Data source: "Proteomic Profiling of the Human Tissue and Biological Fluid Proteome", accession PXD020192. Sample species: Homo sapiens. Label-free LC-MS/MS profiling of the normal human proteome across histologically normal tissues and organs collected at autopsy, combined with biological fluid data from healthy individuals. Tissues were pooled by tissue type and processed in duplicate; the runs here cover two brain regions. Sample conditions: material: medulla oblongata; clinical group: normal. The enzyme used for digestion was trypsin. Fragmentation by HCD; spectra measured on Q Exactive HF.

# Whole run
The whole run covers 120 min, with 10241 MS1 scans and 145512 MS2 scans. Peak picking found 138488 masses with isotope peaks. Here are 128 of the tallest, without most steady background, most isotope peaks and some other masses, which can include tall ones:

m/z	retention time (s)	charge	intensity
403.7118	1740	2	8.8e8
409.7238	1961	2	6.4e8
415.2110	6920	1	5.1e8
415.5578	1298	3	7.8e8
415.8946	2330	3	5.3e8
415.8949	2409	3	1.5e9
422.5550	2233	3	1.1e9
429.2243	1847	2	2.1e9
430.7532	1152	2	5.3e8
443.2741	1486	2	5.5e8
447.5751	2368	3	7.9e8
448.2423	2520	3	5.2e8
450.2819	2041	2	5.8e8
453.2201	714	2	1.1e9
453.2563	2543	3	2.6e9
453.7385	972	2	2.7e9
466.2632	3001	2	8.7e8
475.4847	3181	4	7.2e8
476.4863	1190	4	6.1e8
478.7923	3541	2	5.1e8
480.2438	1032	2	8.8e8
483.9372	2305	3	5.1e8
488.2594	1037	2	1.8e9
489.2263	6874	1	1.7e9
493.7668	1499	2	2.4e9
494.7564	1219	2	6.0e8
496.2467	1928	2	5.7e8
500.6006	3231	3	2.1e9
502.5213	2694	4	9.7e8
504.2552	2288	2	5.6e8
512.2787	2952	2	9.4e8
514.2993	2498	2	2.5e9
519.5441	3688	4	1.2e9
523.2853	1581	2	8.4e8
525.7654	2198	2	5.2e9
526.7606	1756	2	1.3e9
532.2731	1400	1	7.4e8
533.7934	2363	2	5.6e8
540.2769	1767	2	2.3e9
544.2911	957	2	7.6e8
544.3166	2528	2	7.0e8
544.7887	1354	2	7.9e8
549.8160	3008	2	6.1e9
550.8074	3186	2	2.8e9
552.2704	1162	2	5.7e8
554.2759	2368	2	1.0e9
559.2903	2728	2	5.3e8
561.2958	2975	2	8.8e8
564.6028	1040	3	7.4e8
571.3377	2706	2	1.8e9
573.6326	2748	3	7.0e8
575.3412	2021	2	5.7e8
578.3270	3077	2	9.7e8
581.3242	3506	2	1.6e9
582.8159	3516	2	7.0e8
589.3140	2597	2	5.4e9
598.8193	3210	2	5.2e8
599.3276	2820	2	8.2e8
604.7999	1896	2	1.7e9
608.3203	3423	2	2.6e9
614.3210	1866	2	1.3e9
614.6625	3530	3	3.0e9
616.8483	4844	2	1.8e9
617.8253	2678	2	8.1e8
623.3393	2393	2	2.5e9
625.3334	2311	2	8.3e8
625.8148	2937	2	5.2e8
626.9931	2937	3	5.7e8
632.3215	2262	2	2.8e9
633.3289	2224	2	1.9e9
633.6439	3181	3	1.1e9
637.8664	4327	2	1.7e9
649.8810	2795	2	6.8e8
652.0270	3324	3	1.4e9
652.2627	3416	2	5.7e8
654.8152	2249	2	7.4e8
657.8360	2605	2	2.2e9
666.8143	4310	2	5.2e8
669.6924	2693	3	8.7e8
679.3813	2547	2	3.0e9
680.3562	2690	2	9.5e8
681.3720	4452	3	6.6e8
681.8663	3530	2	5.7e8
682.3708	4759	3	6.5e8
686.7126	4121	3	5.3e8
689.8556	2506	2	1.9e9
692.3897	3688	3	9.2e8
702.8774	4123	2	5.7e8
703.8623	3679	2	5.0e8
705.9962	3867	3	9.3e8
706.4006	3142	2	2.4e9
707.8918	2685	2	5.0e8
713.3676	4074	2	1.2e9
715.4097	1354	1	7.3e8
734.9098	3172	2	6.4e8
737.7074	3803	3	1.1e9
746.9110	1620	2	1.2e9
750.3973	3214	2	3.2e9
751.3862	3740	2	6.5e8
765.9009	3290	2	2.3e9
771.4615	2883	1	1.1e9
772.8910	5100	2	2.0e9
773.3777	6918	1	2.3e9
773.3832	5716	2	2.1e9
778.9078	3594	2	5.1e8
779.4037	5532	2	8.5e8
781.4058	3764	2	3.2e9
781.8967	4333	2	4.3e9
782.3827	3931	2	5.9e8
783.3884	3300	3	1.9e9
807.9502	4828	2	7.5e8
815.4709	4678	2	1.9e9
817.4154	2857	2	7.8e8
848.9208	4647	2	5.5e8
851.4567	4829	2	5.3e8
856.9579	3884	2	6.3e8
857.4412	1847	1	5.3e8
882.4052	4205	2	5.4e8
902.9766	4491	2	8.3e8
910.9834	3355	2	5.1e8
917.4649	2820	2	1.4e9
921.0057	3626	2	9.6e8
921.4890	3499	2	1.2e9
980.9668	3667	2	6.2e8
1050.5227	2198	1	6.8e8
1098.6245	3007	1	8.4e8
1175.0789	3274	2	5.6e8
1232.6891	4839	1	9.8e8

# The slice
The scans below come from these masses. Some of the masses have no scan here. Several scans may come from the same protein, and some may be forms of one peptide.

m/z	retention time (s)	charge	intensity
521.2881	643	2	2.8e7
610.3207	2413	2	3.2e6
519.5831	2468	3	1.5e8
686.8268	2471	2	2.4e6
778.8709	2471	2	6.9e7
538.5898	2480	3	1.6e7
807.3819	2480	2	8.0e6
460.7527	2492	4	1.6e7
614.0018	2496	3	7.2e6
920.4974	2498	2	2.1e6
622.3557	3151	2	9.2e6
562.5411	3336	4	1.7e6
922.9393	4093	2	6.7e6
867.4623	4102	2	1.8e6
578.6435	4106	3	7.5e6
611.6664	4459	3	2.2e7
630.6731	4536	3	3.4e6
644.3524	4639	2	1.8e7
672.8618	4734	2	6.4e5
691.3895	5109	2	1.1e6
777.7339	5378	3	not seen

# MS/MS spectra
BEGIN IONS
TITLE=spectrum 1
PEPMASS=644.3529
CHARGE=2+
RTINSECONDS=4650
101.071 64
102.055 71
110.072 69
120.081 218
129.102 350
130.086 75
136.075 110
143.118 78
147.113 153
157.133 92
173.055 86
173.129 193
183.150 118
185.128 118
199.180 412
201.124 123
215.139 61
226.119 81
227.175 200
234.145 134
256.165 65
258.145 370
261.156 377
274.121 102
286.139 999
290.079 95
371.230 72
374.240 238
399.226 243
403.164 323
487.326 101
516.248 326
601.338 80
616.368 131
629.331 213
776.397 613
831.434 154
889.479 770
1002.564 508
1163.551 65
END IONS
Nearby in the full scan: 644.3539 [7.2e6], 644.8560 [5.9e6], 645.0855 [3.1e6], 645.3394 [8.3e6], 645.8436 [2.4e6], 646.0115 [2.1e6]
ID: DGIILC(cam)ELINK, 0.99
Peak labels: 102.055 (imm E) | 129.102 (y1-H2O) | 130.086 (y1-NH3) | 147.113 (y1) | 173.055 (b2) | 199.180 (int(II-CO)) | 227.175 (int(II)) | 258.145 (a3) | 261.156 (y2) | 274.121 (int(LC(cam))) | 286.139 (b3) | 290.079 (int(C(cam)E)) | 371.230 (a4) | 374.240 (y3) | 399.226 (b4) | 403.164 (int(LC(cam)E)) | 487.326 (y4) | 516.248 (int(ILC(cam)E)) | 616.368 (y5) | 776.397 (y6) | 889.479 (y7) | 1002.564 (y8)

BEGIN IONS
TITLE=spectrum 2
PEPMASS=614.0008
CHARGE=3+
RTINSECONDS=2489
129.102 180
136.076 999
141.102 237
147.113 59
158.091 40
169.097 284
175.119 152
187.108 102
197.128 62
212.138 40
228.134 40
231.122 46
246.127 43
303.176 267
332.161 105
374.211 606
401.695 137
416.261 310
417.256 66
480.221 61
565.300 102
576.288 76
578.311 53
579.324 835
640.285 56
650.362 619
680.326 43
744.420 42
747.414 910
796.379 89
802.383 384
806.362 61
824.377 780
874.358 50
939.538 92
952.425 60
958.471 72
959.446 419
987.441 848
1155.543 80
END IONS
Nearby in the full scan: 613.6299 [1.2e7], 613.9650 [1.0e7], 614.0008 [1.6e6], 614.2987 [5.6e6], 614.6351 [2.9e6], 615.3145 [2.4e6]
ID: KHVLFGTVGVPEHTYR, 0.90
Peak labels: 136.076 (imm Y) | 158.091 (y1-NH3) | 175.119 (y1) | 401.695 (y6++) | 576.288 (y4) | 802.383 (y6) | 939.538 (b9) | 958.471 (y8)

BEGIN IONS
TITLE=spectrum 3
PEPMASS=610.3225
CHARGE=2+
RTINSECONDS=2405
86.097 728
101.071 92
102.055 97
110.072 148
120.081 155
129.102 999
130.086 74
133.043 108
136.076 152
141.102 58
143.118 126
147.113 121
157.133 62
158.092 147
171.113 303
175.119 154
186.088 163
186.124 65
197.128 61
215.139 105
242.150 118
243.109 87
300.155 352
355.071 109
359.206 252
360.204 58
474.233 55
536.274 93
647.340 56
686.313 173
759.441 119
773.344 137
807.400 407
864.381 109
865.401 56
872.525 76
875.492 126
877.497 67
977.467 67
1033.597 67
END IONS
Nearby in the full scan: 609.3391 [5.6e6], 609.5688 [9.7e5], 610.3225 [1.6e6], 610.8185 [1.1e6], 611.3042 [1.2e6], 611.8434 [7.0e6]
ID: VAEIPFNSTNK, 0.90
Peak labels: 86.097 (imm L/I) | 102.055 (imm E) | 120.081 (imm F) | 129.102 (y1-H2O) | 130.086 (y1-NH3) | 143.118 (a2) | 147.113 (y1) | 171.113 (b2) | 300.155 (b3) | 807.400 (y7)

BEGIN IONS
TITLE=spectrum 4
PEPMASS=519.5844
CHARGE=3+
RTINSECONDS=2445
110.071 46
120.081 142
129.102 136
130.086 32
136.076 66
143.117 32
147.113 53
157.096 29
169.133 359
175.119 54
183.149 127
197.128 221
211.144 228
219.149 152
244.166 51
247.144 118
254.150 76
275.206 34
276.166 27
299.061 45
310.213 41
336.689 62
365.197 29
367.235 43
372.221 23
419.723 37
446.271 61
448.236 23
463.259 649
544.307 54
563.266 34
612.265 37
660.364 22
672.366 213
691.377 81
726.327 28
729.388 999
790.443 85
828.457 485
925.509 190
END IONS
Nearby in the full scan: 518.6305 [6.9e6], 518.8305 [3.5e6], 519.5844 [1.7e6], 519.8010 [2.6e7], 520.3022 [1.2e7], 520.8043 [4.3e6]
ID: SPEFTHENPLETR, 0.85
Peak labels: 110.071 (imm H) | 120.081 (imm F) | 157.096 (a2) | 175.119 (y1) | 276.166 (y2) | 365.197 (y6++) | 729.388 (y6)
Further peaks fit a co-eluting peptide: IPVGPETLGR [z=2] - 211.144 (b2) | 310.213 (b3) | 367.235 (b4) | 446.271 (y4) | 672.366 (y6) | 828.457 (y8) | 925.509 (y9)

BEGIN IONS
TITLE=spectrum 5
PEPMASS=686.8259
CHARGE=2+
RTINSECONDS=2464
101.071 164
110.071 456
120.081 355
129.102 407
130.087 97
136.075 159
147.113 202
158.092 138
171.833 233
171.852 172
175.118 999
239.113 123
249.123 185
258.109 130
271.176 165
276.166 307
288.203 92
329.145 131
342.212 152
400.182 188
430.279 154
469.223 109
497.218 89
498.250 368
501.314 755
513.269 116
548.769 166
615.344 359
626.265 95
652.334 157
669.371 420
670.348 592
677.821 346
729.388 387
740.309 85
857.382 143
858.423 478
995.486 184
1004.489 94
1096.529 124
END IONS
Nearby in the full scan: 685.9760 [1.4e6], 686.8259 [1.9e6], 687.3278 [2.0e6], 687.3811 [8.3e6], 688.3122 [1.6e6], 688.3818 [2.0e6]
Relative to scan 4, the neutral mass is about 184.09 Da lighter. The peaks in common include scan 4's y1, y2 and y6.
ID: EFTHENPLETR, 0.99
Peak labels: 110.071 (imm H) | 120.081 (imm F) | 158.092 (y1-NH3) | 175.118 (y1) | 239.113 (int(TH)) | 249.123 (a2) | 276.166 (y2) | 497.218 (b4-H2O) | 498.250 (y8++) | 548.769 (y9++) | 615.344 (y5) | 677.821 (precursor-H2O++) | 729.388 (y6) | 858.423 (y7) | 995.486 (y8) | 1096.529 (y9)

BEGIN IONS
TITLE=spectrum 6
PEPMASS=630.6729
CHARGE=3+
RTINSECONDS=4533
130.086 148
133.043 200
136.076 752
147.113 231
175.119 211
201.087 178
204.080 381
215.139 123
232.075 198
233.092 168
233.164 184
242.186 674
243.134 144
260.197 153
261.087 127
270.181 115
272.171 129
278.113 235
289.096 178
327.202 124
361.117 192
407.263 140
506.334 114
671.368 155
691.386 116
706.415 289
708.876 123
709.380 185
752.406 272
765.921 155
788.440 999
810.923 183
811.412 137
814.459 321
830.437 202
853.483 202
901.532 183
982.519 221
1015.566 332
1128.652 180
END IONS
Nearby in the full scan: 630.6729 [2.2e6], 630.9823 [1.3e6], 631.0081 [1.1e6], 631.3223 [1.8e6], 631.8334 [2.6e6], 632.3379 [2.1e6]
ID: (cam)-VLGFC(cam)QLNLPSGKFPR, 0.70
Peak labels: 133.043 (imm C(cam)) | 175.119 (y1) | 242.186 (a2) | 270.181 (b2) | 272.171 (y2) | 327.202 (b3) | 691.386 (y6) | 708.876 (y12++) | 709.380 (y12++ isotope) | 788.440 (y7) | 810.923 (y14++) | 901.532 (y8) | 1015.566 (y9) | 1128.652 (y10)

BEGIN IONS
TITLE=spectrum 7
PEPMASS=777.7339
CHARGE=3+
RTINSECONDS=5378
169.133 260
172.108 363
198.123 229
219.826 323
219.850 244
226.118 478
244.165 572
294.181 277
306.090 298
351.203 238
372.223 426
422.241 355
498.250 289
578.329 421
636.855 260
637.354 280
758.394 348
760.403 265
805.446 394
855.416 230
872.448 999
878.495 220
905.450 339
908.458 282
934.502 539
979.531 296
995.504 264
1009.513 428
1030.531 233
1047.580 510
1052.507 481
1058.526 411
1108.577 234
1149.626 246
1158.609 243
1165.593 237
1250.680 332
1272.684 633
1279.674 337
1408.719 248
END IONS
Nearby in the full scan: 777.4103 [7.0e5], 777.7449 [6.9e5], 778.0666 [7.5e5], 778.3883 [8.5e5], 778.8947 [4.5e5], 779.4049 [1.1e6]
ID: KVNESSLNWPQLENIGNFIK via the M+1 peak, 0.90
Peak labels: 578.329 (y5) | 636.855 (y11++) | 637.354 (y11++ isotope) | 758.394 (b7) | 805.446 (y7) | 855.416 (b8-NH3) | 872.448 (b8) | 905.450 (b16++) | 934.502 (y8) | 1030.531 (a9) | 1047.580 (y9) | 1058.526 (b9) | 1158.609 (y10-NH3) | 1272.684 (y11)

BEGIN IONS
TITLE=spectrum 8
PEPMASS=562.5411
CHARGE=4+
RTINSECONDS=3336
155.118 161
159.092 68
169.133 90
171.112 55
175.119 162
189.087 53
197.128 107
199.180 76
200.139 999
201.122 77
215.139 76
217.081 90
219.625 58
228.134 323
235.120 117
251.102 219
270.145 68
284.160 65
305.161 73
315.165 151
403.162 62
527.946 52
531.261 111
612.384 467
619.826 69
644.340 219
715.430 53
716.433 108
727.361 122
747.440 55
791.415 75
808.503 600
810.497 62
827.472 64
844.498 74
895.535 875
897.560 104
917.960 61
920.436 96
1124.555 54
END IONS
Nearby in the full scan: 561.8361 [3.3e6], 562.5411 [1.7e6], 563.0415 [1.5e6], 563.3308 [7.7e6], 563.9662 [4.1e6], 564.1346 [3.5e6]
ID: no reliable match

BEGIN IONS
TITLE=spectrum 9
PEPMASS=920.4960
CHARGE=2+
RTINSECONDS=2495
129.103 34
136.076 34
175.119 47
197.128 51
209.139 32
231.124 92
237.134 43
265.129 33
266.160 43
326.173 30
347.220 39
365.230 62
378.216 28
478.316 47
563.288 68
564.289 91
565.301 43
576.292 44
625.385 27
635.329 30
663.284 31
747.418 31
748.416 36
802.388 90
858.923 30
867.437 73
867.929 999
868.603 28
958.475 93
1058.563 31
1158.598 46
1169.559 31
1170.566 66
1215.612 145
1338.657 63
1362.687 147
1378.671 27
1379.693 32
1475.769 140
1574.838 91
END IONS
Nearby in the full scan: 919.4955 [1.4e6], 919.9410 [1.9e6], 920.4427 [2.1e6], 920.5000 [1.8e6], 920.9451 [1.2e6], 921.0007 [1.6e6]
The same neutral mass as scan 2, in a different charge state and at about the same time. Shared peaks include that scan's y1, y4, y6 and y8.
ID: KHVLFGTVGVPEHTYR, 0.99
Peak labels: 136.076 (imm Y) | 175.119 (y1) | 266.160 (b2) | 326.173 (int(VPE)) | 347.220 (b3-H2O) | 365.230 (b3) | 478.316 (b4) | 576.292 (y4) | 625.385 (b5) | 802.388 (y6) | 958.475 (y8) | 1158.598 (y10) | 1215.612 (y11) | 1362.687 (y12) | 1475.769 (y13) | 1574.838 (y14)

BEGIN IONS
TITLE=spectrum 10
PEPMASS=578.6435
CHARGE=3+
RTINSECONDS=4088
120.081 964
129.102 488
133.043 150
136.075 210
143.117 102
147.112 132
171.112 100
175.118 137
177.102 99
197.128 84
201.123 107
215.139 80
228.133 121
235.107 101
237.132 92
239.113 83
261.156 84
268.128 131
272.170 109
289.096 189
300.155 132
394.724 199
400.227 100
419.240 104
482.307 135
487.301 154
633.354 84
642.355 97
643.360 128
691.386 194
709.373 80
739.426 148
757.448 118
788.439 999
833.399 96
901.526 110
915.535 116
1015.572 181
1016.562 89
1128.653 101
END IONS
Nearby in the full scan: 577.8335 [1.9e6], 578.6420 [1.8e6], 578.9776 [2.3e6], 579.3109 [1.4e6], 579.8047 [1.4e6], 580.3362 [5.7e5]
ID: LGFC(cam)QLNLPSGKFPR, 0.99
Peak labels: 120.081 (imm F) | 133.043 (imm C(cam)) | 143.117 (a2) | 171.112 (b2) | 175.118 (y1) | 228.133 (int(LN)) | 272.170 (y2) | 289.096 (int(C(cam)Q)) | 394.724 (y7++) | 419.240 (y3) | 691.386 (y6) | 788.439 (y7) | 833.399 (b7) | 901.526 (y8) | 1015.572 (y9) | 1128.653 (y10)

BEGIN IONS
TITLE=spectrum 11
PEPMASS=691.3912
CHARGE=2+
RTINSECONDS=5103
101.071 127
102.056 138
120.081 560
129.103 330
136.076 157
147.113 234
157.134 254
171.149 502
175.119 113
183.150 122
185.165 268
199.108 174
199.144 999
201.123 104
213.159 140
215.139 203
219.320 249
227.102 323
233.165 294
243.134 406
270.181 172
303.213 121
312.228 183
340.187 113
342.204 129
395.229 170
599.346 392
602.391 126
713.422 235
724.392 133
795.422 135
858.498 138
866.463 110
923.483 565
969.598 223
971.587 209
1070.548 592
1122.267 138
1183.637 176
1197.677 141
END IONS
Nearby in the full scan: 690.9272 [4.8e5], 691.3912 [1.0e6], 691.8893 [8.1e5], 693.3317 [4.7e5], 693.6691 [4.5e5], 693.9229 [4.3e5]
ID: VVIFGAASELFTK, 0.99
Peak labels: 102.056 (imm E) | 120.081 (imm F) | 129.103 (y1-H2O) | 147.113 (y1) | 171.149 (a2) | 185.165 (int(VI-CO)) | 199.144 (b2) | 213.159 (int(VI)) | 215.139 (int(EL-CO)) | 243.134 (int(EL)) | 312.228 (b3) | 395.229 (y3) | 724.392 (y6) | 795.422 (y7) | 866.463 (y8) | 923.483 (y9) | 1070.548 (y10) | 1183.637 (y11)

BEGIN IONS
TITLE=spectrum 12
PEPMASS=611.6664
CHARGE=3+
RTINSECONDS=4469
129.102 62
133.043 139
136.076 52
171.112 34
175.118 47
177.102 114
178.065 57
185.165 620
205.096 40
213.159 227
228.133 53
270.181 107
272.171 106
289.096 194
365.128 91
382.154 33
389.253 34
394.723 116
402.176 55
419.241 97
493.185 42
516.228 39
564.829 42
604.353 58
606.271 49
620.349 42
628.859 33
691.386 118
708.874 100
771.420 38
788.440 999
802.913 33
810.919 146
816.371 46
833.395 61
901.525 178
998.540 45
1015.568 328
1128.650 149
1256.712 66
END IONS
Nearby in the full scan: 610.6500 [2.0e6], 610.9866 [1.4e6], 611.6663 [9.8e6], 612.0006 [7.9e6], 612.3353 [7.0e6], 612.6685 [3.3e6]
Against scan 10, this peptide measures about 99.07 Da heavier. Recurring here: that scan's y2, y3, y6, y7, y7++, y8, y9 and y10. Shifted by that mass: that scan's b2 to 270.181 (b3 here).
ID: VLGFC(cam)QLNLPSGKFPR, 0.99
Peak labels: 133.043 (imm C(cam)) | 171.112 (int(LG)) | 175.118 (y1) | 177.102 (int(GF-CO)) | 185.165 (a2) | 205.096 (int(GF)) | 213.159 (b2) | 228.133 (int(LN)) | 270.181 (b3) | 272.171 (y2) | 289.096 (int(C(cam)Q)) | 365.128 (int(GFC(cam))) | 394.723 (y7++) | 419.241 (y3) | 493.185 (int(GFC(cam)Q)) | 564.829 (y10++) | 604.353 (y5) | 620.349 (y11-NH3++) | 628.859 (y11++) | 691.386 (y6) | 708.874 (y12++) | 771.420 (y7-NH3) | 788.440 (y7) | 810.919 (y14++) | 901.525 (y8) | 998.540 (y9-NH3) | 1015.568 (y9) | 1128.650 (y10) | 1256.712 (y11)

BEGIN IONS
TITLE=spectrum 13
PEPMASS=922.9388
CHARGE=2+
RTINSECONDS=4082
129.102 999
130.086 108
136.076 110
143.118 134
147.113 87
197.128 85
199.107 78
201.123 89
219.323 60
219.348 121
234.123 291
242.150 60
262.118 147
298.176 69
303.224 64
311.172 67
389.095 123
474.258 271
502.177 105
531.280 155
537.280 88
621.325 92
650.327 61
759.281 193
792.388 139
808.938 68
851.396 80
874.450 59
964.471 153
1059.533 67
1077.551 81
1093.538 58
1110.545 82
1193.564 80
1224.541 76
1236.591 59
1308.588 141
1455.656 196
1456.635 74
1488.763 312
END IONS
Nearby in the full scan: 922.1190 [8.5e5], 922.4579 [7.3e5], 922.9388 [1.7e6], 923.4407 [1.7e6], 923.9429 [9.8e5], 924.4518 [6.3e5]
ID: (cam)-GFKFDTDELNFPTEK, 0.70
Peak labels: 129.102 (y1-H2O) | 130.086 (y1-NH3) | 147.113 (y1) | 234.123 (a2) | 262.118 (b2) | 474.258 (y4) | 537.280 (b4) | 621.325 (y5) | 792.388 (y13++) | 1193.564 (y10) | 1224.541 (b10) | 1308.588 (y11) | 1455.656 (y12)

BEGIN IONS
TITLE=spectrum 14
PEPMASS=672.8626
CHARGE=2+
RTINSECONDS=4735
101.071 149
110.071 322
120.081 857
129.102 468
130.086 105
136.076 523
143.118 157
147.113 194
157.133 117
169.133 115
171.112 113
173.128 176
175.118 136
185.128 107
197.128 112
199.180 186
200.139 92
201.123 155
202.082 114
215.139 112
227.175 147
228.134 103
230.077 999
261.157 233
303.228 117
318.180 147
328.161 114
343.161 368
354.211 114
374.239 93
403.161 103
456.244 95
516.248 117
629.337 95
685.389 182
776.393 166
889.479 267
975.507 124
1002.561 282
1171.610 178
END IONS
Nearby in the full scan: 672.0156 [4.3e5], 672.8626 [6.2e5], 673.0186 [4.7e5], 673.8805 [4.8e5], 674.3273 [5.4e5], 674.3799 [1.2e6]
Relative to scan 1, the neutral mass is about 57.02 Da heavier. Shared peaks include that scan's y1, y2, y3, y6, y7 and y8. Shifted by that mass: scan 1's b2 to 230.077, b3 to 343.161, b4 to 456.244.
ID: (cam)-DGIILC(cam)ELINK, 0.70
Peak labels: 129.102 (y1-H2O) | 130.086 (y1-NH3) | 147.113 (y1) | 202.082 (a2) | 230.077 (b2) | 261.157 (y2) | 343.161 (b3) | 374.239 (y3) | 403.161 (int(LC(cam)E)) | 456.244 (b4) | 516.248 (int(ILC(cam)E)) | 776.393 (y6) | 889.479 (y7) | 1002.561 (y8)

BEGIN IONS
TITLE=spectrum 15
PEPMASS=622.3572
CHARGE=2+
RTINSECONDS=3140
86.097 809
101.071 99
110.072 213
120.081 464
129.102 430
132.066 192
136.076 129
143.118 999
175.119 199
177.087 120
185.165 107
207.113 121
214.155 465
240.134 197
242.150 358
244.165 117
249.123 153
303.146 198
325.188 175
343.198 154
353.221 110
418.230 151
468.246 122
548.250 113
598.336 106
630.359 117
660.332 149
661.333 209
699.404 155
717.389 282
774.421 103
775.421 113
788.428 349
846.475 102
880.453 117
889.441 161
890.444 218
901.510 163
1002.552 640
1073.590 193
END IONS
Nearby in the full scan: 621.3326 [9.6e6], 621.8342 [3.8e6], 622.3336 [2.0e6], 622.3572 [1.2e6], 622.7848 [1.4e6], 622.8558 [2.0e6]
ID: (cam)-IATLASGLEVGR, 0.75
Peak labels: 86.097 (imm L/I) | 143.118 (a1) | 175.119 (y1) | 214.155 (a2) | 242.150 (b2) | 325.188 (b3-H2O) | 343.198 (b3) | 630.359 (y6) | 717.389 (y7) | 788.428 (y8) | 901.510 (y9) | 1002.552 (y10) | 1073.590 (y11)

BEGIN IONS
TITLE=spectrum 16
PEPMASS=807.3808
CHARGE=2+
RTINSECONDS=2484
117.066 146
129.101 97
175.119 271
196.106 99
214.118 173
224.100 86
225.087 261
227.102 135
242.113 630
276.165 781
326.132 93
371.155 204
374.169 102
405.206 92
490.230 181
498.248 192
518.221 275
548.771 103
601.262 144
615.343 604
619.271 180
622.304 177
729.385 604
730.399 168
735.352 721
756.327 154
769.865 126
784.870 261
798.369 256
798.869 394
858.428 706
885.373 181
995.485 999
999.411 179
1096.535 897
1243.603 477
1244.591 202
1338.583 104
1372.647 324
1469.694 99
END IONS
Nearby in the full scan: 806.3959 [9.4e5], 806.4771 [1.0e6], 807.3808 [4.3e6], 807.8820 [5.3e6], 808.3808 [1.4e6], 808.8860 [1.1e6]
Compared with scan 4, the neutral mass is about 57.02 Da heavier. Shared peaks include scan 4's y1, y2 and y6.
ID: (cam)-SPEFTHENPLETR, 0.90
Peak labels: 117.066 (a1) | 175.119 (y1) | 214.118 (a2) | 224.100 (b2-H2O) | 227.102 (int(PE)) | 242.113 (b2) | 276.165 (y2) | 371.155 (b3) | 374.169 (int(PEF)) | 405.206 (y3) | 490.230 (a4) | 498.248 (y8++) | 518.221 (b4) | 548.771 (y9++) | 601.262 (b5-H2O) | 615.343 (y5) | 619.271 (b5) | 622.304 (y10++) | 729.385 (y6) | 735.352 (y12++) | 756.327 (b6) | 798.369 (precursor-H2O++) | 798.869 (precursor-NH3++) | 858.428 (y7) | 885.373 (b7) | 995.485 (y8) | 999.411 (b8) | 1096.535 (y9) | 1243.603 (y10) | 1338.583 (b11) | 1372.647 (y11) | 1469.694 (y12)

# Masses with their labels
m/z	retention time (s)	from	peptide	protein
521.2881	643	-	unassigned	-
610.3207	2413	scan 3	VAEIPFNSTNK	ATP1A2 (or a close relative)
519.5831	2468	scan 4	SPEFTHENPLETR	ATP1A2
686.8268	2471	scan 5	EFTHENPLETR	ATP1A2
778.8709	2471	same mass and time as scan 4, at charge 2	SPEFTHENPLETR	ATP1A2
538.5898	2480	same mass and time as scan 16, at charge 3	(cam)-SPEFTHENPLETR	ATP1A2
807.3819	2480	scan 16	(cam)-SPEFTHENPLETR	ATP1A2
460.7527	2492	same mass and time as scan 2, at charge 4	KHVLFGTVGVPEHTYR	THY1
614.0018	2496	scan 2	KHVLFGTVGVPEHTYR	THY1
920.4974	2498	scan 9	KHVLFGTVGVPEHTYR	THY1
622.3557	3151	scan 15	(cam)-IATLASGLEVGR (uncertain)	ATP1A2, if the peptide is right
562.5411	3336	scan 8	unassigned	-
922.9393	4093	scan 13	(cam)-GFKFDTDELNFPTEK (uncertain)	ATP1A2, if the peptide is right
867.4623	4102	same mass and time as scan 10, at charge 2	LGFC(cam)QLNLPSGKFPR	ATP1A2
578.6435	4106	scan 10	LGFC(cam)QLNLPSGKFPR	ATP1A2
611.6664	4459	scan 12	VLGFC(cam)QLNLPSGKFPR	ATP1A2
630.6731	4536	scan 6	(cam)-VLGFC(cam)QLNLPSGKFPR (uncertain)	ATP1A2, if the peptide is right
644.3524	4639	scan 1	DGIILC(cam)ELINK	CNN3
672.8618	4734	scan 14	(cam)-DGIILC(cam)ELINK (uncertain)	CNN3, if the peptide is right
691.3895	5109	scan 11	VVIFGAASELFTK	HMGCL
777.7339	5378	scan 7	KVNESSLNWPQLENIGNFIK via the M+1 peak	CNN3

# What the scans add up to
- Scans 1 and 7: 2 peptides of Calponin-3 (CNN3, Q15417). These scans cover residues 54-64 and 72-91 of its 329 residues. Scan 14 may belong here too.
- Scans 3, 4, 5, 10, 12 and 16: 5 peptides of Sodium/potassium-transporting ATPase subunit alpha-2 (ATP1A2, P50993). These scans cover residues 226-238, 475-485 and 549-564 of its 1020 residues. 1 of the peptides could also come from a close relative. Scans 6, 13 and 15 may belong here too.